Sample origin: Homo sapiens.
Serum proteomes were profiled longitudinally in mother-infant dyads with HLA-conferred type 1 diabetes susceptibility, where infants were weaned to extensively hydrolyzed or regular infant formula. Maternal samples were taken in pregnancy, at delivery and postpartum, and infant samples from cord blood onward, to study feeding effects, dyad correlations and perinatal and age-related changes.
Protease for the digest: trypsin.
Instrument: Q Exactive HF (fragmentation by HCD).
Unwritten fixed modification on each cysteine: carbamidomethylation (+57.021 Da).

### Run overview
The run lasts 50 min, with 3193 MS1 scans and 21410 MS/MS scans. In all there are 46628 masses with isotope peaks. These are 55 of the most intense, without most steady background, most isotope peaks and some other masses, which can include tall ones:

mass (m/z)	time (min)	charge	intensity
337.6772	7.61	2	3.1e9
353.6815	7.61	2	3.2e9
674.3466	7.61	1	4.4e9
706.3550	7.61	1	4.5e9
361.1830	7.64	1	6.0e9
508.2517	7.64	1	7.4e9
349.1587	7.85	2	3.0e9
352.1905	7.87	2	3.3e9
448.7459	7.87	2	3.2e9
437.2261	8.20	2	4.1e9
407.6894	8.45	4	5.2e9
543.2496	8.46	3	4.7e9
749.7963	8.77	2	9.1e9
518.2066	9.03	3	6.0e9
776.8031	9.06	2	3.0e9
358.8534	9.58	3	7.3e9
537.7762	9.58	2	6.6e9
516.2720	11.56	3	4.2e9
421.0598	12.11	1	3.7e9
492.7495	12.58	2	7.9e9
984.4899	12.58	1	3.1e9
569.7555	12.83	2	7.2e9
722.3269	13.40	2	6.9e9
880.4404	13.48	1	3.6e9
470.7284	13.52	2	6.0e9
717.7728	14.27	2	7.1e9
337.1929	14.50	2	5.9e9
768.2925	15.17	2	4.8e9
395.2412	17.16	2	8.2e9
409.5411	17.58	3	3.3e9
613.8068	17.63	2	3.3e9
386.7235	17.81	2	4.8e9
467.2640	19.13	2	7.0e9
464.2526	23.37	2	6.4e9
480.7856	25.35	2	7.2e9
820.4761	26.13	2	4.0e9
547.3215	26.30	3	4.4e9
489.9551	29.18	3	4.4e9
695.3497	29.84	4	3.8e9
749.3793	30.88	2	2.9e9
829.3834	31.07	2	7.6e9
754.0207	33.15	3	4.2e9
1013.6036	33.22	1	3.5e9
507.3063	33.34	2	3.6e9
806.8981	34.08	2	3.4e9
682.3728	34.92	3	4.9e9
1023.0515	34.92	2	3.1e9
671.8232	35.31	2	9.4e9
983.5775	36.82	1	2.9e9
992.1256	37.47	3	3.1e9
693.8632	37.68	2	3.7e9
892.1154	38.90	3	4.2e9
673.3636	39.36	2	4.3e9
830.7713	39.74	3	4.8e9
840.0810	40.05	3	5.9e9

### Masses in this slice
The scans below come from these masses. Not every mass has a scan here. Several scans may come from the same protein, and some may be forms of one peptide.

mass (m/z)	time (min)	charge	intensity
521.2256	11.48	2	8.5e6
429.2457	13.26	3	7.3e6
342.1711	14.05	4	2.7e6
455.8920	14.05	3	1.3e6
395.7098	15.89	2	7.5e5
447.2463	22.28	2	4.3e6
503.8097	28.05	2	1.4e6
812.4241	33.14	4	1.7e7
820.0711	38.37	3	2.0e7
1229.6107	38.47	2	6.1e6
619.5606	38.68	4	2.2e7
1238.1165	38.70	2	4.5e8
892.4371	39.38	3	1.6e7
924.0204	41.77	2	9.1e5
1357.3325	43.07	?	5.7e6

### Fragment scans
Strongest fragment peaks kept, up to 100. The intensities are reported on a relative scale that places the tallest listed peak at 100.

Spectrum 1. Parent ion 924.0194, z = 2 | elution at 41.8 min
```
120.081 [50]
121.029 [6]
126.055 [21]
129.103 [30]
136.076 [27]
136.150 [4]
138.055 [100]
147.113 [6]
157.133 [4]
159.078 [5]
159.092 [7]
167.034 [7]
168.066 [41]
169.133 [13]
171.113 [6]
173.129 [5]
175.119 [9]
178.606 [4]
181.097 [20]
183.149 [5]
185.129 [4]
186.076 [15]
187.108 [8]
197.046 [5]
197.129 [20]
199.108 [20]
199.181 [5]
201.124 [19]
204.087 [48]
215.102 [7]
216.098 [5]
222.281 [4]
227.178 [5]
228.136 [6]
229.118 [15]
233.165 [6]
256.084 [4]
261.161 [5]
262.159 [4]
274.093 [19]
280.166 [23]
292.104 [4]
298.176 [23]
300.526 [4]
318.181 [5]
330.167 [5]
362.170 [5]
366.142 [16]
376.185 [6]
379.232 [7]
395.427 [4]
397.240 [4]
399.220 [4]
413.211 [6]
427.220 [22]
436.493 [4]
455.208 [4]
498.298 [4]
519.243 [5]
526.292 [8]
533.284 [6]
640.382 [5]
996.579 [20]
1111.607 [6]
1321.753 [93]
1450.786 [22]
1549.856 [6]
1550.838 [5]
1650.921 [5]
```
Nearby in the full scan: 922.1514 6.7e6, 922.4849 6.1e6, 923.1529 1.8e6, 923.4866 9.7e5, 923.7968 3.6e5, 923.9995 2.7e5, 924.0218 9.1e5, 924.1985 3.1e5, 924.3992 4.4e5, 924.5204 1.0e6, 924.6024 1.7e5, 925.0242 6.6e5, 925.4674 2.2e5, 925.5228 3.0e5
Peak identities: 175.119 -> y1, 996.579 -> y8, 1111.607 -> y9, 1321.753 -> y11, 1450.786 -> y12, 1549.856 -> y13, 1650.921 -> y14, 197.129 -> b2, 298.176 -> b3, 397.240 -> b4, 526.292 -> b5, 280.166 -> b3-H2O, 379.232 -> b4-H2O, 169.133 -> a2, 330.167 -> internal-TVE, 427.220 -> internal-PTVE, 120.081 -> imm F
Likeliest peptide: VPTVEPLDSLTLFLFR
Assignment confidence: 0.90
From: Intercellular adhesion molecule 2 (ICAM2, P13598)

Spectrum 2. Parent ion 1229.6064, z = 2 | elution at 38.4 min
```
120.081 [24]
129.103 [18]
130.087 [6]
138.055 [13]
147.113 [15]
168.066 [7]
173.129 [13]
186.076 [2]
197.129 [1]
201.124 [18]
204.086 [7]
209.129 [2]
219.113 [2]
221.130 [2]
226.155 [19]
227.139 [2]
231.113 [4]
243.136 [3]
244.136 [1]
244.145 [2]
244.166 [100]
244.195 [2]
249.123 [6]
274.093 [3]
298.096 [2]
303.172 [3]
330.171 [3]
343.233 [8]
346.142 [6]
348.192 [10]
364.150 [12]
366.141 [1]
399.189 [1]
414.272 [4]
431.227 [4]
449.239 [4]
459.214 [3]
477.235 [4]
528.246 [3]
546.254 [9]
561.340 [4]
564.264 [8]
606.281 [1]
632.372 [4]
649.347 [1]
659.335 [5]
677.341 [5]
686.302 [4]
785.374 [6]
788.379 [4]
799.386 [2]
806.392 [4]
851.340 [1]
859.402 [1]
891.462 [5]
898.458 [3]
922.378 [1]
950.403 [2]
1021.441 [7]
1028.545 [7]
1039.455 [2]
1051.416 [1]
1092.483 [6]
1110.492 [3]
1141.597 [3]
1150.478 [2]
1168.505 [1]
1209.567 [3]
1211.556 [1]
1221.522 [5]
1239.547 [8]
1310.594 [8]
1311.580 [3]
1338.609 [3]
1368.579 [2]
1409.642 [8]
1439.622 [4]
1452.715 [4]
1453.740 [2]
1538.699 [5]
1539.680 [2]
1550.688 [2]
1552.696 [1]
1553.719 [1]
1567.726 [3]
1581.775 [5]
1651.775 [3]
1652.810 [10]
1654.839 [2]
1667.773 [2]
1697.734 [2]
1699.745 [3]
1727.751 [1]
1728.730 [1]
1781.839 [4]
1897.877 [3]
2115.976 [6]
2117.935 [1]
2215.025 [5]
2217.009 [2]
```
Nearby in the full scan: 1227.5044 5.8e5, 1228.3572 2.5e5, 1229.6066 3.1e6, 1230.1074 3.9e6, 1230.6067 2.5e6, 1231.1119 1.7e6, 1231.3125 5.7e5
Peak identities: 147.113 -> y1, 244.166 -> y2, 343.233 -> y3, 414.272 -> y4, 561.340 -> y5, 632.372 -> y6, 891.462 -> y8, 1028.545 -> y9, 1141.597 -> y10, 1452.715 -> y13, 1581.775 -> y14, 1652.810 -> y15, 1781.839 -> y16, 201.124 -> b2, 348.192 -> b3, 449.239 -> b4, 564.264 -> b5, 677.341 -> b6, 806.392 -> b7, 1567.726 -> b14, 1727.751 -> b15, 1897.877 -> b17, 2115.976 -> b19, 2215.025 -> b20, 129.103 -> y1-H2O, 130.087 -> y1-NH3, 226.155 -> y2-H2O, 227.139 -> y2-NH3, 431.227 -> b4-H2O, 546.254 -> b5-H2O, 659.335 -> b6-H2O, 788.379 -> b7-H2O, 1550.688 -> b14-NH3, 173.129 -> a2, 197.129 -> internal-VP, 219.113 -> internal-AF, 221.130 -> internal-FT-CO, 231.113 -> internal-FT-H2O, 243.136 -> internal-LE, 249.123 -> internal-FT, 298.096 -> internal-HC, 346.142 -> internal-FTD-H2O, 364.150 -> internal-FTD, 477.235 -> internal-LFTD, 120.081 -> imm F
Likeliest peptide: SLFTDLEAEN[-17.0265]DVLHCVAFAVPK
Assignment confidence: 0.70
From: Alpha-2-macroglobulin (A2M, P01023), if the peptide is right

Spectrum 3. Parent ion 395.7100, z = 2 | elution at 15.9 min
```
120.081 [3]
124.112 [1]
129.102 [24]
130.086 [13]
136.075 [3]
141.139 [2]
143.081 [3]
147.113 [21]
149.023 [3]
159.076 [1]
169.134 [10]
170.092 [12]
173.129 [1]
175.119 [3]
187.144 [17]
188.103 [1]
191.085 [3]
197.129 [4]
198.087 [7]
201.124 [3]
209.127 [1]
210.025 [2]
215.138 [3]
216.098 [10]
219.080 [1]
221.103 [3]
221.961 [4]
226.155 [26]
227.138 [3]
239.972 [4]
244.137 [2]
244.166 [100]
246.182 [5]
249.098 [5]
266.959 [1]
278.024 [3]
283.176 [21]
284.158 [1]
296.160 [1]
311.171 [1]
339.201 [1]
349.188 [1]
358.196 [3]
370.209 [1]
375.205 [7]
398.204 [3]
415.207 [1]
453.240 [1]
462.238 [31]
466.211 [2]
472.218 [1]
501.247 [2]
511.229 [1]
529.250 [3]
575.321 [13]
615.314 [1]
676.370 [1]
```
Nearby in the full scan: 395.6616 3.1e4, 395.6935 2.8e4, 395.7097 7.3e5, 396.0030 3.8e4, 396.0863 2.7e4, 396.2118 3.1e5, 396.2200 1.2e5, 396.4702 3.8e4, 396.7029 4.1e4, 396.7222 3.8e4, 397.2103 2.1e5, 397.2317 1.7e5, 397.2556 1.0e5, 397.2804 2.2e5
Peak identities: 147.113 -> y1, 244.166 -> y2, 375.205 -> y3, 462.238 -> y4, 575.321 -> y5, 676.370 -> y6, 216.098 -> b3, 129.102 -> y1-H2O, 130.086 -> y1-NH3, 226.155 -> y2-H2O, 227.138 -> y2-NH3, 358.196 -> y7-H2O++, 198.087 -> b3-H2O, 311.171 -> b4-H2O, 398.204 -> b5-H2O, 188.103 -> a3, 159.076 -> internal-GT, 173.129 -> internal-LS-CO, 187.144 -> internal-TL-CO, 191.085 -> internal-SM-CO, 197.129 -> internal-TL-H2O, 201.124 -> internal-LS, 215.138 -> internal-TL, 219.080 -> internal-SM
Likeliest peptide: GGTLSMPK
Assignment confidence: 0.99
From: Collectin-11 (COLEC11, Q9BWP8)

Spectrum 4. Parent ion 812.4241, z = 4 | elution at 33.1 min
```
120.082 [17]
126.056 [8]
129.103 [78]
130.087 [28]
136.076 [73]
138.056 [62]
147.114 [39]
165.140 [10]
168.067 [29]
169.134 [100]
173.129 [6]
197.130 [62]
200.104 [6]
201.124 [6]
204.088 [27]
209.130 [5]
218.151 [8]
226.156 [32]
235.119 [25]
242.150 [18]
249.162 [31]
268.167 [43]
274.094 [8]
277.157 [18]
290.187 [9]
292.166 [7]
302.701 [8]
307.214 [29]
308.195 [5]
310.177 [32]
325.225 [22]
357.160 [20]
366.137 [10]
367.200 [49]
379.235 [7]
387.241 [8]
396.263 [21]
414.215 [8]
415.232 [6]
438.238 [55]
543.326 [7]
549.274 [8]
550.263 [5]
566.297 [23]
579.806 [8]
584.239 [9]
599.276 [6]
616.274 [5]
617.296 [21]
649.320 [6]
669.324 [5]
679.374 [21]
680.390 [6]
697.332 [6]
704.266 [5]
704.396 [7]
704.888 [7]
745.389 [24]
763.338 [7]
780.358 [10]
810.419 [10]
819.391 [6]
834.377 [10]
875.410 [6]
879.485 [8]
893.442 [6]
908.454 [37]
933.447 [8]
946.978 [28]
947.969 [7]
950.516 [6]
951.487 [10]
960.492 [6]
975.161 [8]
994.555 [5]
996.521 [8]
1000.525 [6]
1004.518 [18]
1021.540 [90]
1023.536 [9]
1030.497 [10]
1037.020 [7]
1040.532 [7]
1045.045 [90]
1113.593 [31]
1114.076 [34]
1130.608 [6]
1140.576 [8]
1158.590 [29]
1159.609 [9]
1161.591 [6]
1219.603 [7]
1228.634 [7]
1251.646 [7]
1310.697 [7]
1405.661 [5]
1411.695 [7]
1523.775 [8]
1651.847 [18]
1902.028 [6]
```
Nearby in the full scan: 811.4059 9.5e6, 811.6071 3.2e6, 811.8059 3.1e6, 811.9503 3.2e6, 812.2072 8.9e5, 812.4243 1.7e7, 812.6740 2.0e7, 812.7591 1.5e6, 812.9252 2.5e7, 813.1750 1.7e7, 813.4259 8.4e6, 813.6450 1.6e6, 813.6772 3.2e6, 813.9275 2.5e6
Peak identities: 147.114 -> y1, 310.177 -> y2, 367.200 -> y3, 438.238 -> y4, 566.297 -> y5, 679.374 -> y6, 879.485 -> y8, 950.516 -> y9, 1251.646 -> y12, 704.396 -> y13++, 810.419 -> y15++, 946.978 -> y17++, 996.521 -> y18++, 1045.045 -> y19++, 226.156 -> b2, 325.225 -> b3, 396.263 -> b4, 543.326 -> b5, 745.389 -> b7, 908.454 -> b8, 1021.540 -> b9, 1158.590 -> b10, 579.806 -> b10++, 129.103 -> y1-H2O, 130.087 -> y1-NH3, 292.166 -> y2-H2O, 549.274 -> y5-NH3, 1161.591 -> y21-NH3++, 209.130 -> b2-NH3, 307.214 -> b3-H2O, 308.195 -> b3-NH3, 379.235 -> b4-NH3, 1004.518 -> b9-NH3, 1140.576 -> b10-H2O, 1219.603 -> b22-NH3++, 1130.608 -> a10, 169.134 -> internal-PV-CO, 173.129 -> internal-SL-CO, 197.130 -> internal-PV, 200.104 -> internal-QA, 201.124 -> internal-SL, 235.119 -> internal-HP, 242.150 -> internal-LQ, 249.162 -> internal-YI-CO, 268.167 -> internal-PVA, 277.157 -> internal-YI, 357.160 -> internal-PVC, 414.215 -> internal-YIH, 617.296 -> internal-PVAFSD, 120.082 -> imm F, 136.076 -> imm Y
Likeliest peptide: KPVAFSDYIHPVCLPDRETAASLLQAGYK
Assignment confidence: 0.99
From: Prothrombin (F2, P00734)

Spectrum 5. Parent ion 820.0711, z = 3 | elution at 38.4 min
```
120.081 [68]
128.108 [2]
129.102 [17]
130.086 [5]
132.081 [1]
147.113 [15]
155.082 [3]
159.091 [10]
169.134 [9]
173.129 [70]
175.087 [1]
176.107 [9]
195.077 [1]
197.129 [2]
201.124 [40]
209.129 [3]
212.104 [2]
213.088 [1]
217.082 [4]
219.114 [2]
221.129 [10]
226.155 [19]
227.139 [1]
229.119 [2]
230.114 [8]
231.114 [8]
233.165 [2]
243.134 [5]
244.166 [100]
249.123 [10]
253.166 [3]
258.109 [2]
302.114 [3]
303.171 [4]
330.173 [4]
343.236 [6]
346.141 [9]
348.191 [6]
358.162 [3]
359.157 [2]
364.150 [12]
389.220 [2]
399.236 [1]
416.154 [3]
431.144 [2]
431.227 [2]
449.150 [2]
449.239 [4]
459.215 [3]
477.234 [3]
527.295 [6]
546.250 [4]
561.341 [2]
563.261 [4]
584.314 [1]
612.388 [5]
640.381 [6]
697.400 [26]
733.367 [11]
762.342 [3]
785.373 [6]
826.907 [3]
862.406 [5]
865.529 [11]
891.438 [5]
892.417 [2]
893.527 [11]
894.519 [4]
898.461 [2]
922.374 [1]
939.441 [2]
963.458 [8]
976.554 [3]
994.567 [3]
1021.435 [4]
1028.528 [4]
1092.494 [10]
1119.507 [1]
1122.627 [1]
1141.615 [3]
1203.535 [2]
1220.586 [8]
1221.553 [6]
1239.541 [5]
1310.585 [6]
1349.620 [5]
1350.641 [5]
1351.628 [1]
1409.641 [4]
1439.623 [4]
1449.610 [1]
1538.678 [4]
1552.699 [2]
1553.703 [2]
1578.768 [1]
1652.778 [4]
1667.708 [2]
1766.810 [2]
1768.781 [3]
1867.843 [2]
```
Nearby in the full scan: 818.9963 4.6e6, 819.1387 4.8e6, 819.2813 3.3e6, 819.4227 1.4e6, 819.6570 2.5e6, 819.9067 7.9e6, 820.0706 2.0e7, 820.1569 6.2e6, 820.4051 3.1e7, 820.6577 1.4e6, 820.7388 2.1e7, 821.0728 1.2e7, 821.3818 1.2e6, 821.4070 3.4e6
Peak identities: 147.113 -> y1, 244.166 -> y2, 343.236 -> y3, 561.341 -> y5, 1028.528 -> y9, 1141.615 -> y10, 1652.778 -> y15, 826.907 -> y15++, 891.438 -> y16++, 201.124 -> b2, 348.191 -> b3, 449.239 -> b4, 129.102 -> y1-H2O, 130.086 -> y1-NH3, 226.155 -> y2-H2O, 227.139 -> y2-NH3, 939.441 -> y17-NH3++, 431.227 -> b4-H2O, 546.250 -> b5-H2O, 173.129 -> a2, 169.134 -> internal-VP-CO, 197.129 -> internal-VP, 217.082 -> internal-TD, 219.114 -> internal-AF, 221.129 -> internal-FT-CO, 229.119 -> internal-DL, 231.114 -> internal-FT-H2O, 243.134 -> internal-LE, 249.123 -> internal-FT, 346.141 -> internal-FTD-H2O, 358.162 -> internal-DLE, 364.150 -> internal-FTD, 389.220 -> internal-VAFA, 477.234 -> internal-LFTD, 120.081 -> imm F
Likeliest peptide: SLFTDLEAEN[-17.0265]DVLHCVAFAVPK
Assignment confidence: 0.70
From: Alpha-2-macroglobulin (A2M, P01023), if the peptide is right

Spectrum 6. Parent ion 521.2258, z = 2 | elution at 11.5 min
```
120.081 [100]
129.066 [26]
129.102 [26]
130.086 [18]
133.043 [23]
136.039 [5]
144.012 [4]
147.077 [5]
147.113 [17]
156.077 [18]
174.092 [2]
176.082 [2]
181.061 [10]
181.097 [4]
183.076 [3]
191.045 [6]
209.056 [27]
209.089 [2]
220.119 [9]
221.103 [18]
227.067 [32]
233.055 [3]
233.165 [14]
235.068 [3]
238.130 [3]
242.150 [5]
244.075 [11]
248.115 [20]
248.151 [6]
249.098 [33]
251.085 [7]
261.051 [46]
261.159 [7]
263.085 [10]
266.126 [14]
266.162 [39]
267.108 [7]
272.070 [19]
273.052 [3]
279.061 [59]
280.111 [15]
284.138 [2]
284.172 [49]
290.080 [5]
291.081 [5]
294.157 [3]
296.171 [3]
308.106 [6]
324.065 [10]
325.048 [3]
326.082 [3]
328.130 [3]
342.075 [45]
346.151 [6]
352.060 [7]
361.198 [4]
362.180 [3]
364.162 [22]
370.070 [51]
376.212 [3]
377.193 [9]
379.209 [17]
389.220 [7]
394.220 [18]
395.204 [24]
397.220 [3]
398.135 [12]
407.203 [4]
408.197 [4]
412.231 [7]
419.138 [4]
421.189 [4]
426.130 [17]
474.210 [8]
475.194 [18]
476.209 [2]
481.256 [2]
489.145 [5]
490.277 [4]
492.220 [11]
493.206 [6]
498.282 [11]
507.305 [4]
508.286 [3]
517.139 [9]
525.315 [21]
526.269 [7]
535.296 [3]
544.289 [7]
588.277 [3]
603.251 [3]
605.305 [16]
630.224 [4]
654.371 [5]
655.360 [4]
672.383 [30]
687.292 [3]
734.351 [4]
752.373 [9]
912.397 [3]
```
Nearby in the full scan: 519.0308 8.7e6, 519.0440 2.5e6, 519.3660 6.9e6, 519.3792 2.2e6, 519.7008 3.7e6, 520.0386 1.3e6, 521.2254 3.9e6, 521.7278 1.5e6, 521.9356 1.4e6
Peak identities: 147.113 -> y1, 364.162 -> y3, 492.220 -> y4, 261.159 -> b2, 421.189 -> b3, 129.102 -> y1-H2O, 130.086 -> y1-NH3, 346.151 -> y3-H2O, 474.210 -> y4-H2O, 475.194 -> y4-NH3, 603.251 -> y5-H2O, 233.165 -> a2, 120.081 -> imm F, 133.043 -> imm C(cam)
Likeliest peptide: FICEQCGK
Assignment confidence: 0.65
From: Protein sprouty homolog 1 (SPRY1, O43609), if the peptide is right

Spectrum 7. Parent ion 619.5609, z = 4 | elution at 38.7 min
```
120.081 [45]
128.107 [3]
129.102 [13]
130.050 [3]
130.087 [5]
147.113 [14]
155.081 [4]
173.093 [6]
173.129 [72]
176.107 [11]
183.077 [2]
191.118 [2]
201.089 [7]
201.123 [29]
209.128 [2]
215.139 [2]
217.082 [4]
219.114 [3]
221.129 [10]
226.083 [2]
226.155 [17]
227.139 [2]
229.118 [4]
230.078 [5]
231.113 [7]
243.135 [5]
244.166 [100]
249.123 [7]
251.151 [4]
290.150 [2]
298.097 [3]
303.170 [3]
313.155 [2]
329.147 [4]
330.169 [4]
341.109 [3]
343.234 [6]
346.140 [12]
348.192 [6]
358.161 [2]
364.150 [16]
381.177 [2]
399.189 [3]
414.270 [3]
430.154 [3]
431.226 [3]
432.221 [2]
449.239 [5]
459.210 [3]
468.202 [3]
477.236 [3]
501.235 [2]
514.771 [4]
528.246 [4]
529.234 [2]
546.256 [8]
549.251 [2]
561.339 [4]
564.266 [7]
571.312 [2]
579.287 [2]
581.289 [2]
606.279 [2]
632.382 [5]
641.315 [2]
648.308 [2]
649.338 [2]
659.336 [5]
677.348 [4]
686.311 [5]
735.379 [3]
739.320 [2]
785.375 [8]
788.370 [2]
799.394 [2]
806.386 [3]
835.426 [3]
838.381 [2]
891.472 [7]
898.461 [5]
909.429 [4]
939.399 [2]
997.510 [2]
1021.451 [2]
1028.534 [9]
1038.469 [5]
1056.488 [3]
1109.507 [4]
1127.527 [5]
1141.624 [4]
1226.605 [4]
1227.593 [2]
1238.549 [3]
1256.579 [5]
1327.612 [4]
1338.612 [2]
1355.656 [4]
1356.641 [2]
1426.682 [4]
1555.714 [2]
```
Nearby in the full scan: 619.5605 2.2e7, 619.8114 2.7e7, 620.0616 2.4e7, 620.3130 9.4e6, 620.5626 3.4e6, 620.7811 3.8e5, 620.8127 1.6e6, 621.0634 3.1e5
Peak identities: 147.113 -> y1, 244.166 -> y2, 343.234 -> y3, 414.270 -> y4, 561.339 -> y5, 632.382 -> y6, 891.472 -> y8, 1028.534 -> y9, 514.771 -> y9++, 1141.624 -> y10, 571.312 -> y10++, 735.379 -> y13++, 835.426 -> y15++, 201.123 -> b2, 348.192 -> b3, 449.239 -> b4, 564.266 -> b5, 677.348 -> b6, 806.386 -> b7, 129.102 -> y1-H2O, 130.087 -> y1-NH3, 226.155 -> y2-H2O, 227.139 -> y2-NH3, 431.226 -> b4-H2O, 546.256 -> b5-H2O, 659.336 -> b6-H2O, 173.129 -> a2, 173.093 -> internal-EA-CO, 183.077 -> internal-EA-H2O, 191.118 -> internal-AF-CO, 201.089 -> internal-EA, 215.139 -> internal-LE-CO, 217.082 -> internal-TD, 219.114 -> internal-AF, 221.129 -> internal-FT-CO, 229.118 -> internal-DL, 230.078 -> internal-ND, 231.113 -> internal-FT-H2O, 243.135 -> internal-LE, 249.123 -> internal-FT, 251.151 -> internal-LH, 290.150 -> internal-AFA, 298.097 -> internal-HC, 329.147 -> internal-NDV, 346.140 -> internal-FTD-H2O, 358.161 -> internal-DLE, 364.150 -> internal-FTD, 430.154 -> internal-AEND, 459.210 -> internal-TDLE, 468.202 -> internal-HCVA, 477.236 -> internal-LFTD, 120.081 -> imm F
Likeliest peptide: SLFTDLEAENDVLHCVAFAVPK
Assignment confidence: 0.99
From: Alpha-2-macroglobulin (A2M, P01023)

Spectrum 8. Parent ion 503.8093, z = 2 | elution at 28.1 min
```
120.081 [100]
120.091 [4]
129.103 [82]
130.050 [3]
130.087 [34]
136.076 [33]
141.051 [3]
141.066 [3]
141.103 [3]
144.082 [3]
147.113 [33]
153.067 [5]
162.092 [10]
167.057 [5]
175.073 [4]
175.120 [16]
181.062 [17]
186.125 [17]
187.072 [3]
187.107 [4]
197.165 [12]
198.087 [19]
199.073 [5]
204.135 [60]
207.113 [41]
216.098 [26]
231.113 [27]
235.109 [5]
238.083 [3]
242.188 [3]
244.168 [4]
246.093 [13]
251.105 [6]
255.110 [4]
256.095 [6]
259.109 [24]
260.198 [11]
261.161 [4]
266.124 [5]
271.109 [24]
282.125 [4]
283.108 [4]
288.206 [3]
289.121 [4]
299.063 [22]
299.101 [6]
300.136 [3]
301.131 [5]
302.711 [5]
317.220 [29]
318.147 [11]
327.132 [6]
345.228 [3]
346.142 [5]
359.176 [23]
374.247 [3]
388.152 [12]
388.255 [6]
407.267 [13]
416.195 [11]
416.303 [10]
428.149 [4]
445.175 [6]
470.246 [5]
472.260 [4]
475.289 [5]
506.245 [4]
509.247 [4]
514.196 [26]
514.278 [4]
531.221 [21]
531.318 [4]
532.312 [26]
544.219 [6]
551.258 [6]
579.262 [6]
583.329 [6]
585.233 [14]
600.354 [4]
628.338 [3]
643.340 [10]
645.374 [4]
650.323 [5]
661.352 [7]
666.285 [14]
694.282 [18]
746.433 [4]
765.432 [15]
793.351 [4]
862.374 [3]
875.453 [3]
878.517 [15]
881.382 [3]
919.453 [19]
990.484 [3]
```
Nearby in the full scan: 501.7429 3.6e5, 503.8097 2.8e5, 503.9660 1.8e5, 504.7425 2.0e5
Peak identities: 147.113 -> y1, 260.198 -> y2, 407.267 -> y3, 261.161 -> y4++, 765.432 -> y6, 878.517 -> y7, 242.188 -> b2, 600.354 -> b5, 129.103 -> y1-H2O, 130.087 -> y1-NH3, 583.329 -> b5-NH3, 359.176 -> internal-FPN, 472.260 -> internal-LFPN, 506.245 -> internal-FPNF, 120.081 -> imm F
Likeliest peptide: KLFPNFLK
Assignment confidence: 0.98
From: Speedy protein A (SPDYA, Q5MJ70)

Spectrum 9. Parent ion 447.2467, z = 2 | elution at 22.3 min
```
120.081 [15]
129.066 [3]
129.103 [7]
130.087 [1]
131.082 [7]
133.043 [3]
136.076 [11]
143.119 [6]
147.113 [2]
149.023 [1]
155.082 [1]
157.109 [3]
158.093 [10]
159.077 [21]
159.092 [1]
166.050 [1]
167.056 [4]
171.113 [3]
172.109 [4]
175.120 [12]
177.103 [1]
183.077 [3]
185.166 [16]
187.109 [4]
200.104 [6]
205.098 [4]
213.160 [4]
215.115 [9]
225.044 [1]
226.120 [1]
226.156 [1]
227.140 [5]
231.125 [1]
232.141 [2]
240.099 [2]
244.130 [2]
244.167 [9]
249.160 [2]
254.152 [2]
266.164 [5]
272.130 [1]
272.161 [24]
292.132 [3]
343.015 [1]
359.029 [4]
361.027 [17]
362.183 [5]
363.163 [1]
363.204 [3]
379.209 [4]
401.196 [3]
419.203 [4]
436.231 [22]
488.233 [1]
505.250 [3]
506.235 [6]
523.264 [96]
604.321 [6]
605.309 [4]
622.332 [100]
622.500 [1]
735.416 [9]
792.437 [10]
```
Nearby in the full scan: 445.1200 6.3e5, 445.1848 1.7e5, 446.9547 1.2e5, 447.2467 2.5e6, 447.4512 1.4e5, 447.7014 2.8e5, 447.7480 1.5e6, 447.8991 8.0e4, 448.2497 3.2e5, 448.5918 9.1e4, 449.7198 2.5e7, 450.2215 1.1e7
Peak identities: 175.120 -> y1, 232.141 -> y2, 379.209 -> y3, 436.231 -> y4, 523.264 -> y5, 622.332 -> y6, 735.416 -> y7, 792.437 -> y8, 159.077 -> b2, 272.161 -> b3, 157.109 -> y1-H2O, 158.093 -> y1-NH3, 215.115 -> y2-NH3, 362.183 -> y3-NH3, 419.203 -> y4-NH3, 505.250 -> y5-H2O, 506.235 -> y5-NH3, 604.321 -> y6-H2O, 605.309 -> y6-NH3, 254.152 -> b3-H2O, 131.082 -> a2, 244.167 -> a3, 143.119 -> internal-GI-CO, 171.113 -> internal-GI, 177.103 -> internal-GF-CO, 185.166 -> internal-IV-CO, 187.109 -> internal-VS, 205.098 -> internal-GF, 213.160 -> internal-IV, 226.120 -> internal-VSG-H2O, 244.130 -> internal-VSG, 292.132 -> internal-SGF, 120.081 -> imm F
Likeliest peptide: TGIVSGFGR
Assignment confidence: 0.99
From: Coagulation factor X (F10, P00742)

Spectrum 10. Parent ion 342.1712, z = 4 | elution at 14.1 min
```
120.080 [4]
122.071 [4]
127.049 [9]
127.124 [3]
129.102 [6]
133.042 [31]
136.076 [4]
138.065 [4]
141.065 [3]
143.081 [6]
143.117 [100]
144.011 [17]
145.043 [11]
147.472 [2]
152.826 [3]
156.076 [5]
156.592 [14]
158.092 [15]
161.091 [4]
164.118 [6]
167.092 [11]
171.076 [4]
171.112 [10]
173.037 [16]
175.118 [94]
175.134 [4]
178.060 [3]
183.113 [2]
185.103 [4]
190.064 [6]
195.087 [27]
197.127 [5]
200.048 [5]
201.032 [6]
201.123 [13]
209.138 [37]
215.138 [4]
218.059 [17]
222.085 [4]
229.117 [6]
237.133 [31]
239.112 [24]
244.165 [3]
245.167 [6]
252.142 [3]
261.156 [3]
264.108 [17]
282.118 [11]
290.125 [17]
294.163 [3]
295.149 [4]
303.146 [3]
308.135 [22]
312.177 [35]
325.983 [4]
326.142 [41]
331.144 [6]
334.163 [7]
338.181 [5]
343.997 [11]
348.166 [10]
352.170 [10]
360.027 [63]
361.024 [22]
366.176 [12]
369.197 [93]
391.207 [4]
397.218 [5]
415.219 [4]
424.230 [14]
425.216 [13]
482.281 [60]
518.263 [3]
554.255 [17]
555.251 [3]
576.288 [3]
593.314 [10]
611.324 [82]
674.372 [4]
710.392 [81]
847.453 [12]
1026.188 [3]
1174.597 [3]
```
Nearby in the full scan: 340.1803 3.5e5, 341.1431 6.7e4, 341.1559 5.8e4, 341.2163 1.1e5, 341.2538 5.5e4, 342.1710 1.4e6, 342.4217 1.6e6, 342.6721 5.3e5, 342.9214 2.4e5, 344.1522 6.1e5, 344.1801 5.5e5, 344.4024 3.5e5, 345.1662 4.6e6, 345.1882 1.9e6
Peak identities: 175.118 -> y1, 312.177 -> y2, 156.592 -> y2++, 369.197 -> y3, 185.103 -> y3++, 482.281 -> y4, 611.324 -> y5, 710.392 -> y6, 847.453 -> y7, 424.230 -> y7++, 518.263 -> y9++, 218.059 -> b2, 331.144 -> b3, 158.092 -> y1-NH3, 295.149 -> y2-NH3, 352.170 -> y3-NH3, 593.314 -> y5-H2O, 415.219 -> y7-H2O++, 200.048 -> b2-H2O, 133.042 -> a1, 190.064 -> a2, 303.146 -> a3, 143.117 -> internal-GL-CO, 167.092 -> internal-GH-CO, 171.112 -> internal-GL, 183.113 -> internal-LS-H2O, 195.087 -> internal-GH, 201.123 -> internal-LS, 209.138 -> internal-HV-CO, 229.117 -> internal-VE, 237.133 -> internal-HV, 239.112 -> internal-TH, 308.135 -> internal-STH-H2O, 326.142 -> internal-STH, 338.181 -> internal-THV, 348.166 -> internal-HVE-H2O, 366.176 -> internal-HVE, 425.216 -> internal-STHV
Likeliest peptide: CGLSTHVEIGHR
Assignment confidence: 0.99
From: Phosphatidylinositol-glycan-specific phospholipase D (GPLD1, P80108)

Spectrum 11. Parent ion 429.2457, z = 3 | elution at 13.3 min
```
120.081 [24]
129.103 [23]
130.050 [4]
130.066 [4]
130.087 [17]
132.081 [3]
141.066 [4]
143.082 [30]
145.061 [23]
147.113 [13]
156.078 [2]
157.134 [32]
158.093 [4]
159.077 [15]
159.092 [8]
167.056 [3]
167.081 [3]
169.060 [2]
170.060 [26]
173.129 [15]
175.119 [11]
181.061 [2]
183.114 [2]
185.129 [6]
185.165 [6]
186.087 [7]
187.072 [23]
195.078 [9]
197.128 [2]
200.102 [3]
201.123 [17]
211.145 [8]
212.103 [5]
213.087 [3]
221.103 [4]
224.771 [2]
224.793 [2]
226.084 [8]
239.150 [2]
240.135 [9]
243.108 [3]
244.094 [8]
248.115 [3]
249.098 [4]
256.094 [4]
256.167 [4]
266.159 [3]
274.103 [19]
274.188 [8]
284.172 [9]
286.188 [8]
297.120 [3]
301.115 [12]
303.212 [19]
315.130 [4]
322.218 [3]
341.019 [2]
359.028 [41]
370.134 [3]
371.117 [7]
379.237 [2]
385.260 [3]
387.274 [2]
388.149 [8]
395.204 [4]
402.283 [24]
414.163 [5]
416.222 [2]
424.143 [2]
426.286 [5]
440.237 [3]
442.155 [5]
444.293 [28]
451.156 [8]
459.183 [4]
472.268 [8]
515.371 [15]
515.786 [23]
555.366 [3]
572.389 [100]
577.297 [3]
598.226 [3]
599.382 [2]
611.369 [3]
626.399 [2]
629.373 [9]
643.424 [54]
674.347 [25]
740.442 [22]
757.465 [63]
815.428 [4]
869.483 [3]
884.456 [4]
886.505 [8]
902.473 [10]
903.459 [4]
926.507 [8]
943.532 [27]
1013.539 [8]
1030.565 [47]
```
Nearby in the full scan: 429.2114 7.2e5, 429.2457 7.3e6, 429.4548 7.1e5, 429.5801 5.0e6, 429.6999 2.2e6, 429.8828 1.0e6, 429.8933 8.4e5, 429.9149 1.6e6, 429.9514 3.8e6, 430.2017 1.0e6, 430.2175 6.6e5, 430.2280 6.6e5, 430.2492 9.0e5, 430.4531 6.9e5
Peak identities: 175.119 -> y1, 274.188 -> y2, 387.274 -> y3, 444.293 -> y4, 629.373 -> y6, 902.473 -> y9, 158.093 -> y1-NH3, 426.286 -> y4-H2O, 884.456 -> y9-H2O, 183.114 -> b2-NH3
Likeliest peptide: KAAISGENAGLVR
Assignment confidence: 0.85
From: Inter-alpha-trypsin inhibitor heavy chain H1 (ITIH1, P19827)

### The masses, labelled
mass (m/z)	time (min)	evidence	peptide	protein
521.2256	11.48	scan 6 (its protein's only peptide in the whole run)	FICEQCGK (uncertain)	SPRY1, if the peptide is right (rests on one peptide)
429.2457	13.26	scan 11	KAAISGENAGLVR	ITIH1
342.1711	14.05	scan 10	CGLSTHVEIGHR	GPLD1
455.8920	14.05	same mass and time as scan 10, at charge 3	CGLSTHVEIGHR	GPLD1
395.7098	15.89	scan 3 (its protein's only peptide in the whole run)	GGTLSMPK	COLEC11 (rests on one peptide)
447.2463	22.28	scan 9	TGIVSGFGR	F10
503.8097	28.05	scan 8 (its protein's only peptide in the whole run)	KLFPNFLK	SPDYA (rests on one peptide)
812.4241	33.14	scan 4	KPVAFSDYIHPVCLPDRETAASLLQAGYK	F2
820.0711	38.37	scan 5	SLFTDLEAEN[-17.0265]DVLHCVAFAVPK (uncertain)	A2M, if the peptide is right
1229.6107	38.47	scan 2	SLFTDLEAEN[-17.0265]DVLHCVAFAVPK (uncertain)	A2M, if the peptide is right
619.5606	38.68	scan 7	SLFTDLEAENDVLHCVAFAVPK	A2M
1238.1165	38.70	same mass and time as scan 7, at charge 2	SLFTDLEAENDVLHCVAFAVPK	A2M
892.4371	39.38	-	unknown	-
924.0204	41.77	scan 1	VPTVEPLDSLTLFLFR	ICAM2
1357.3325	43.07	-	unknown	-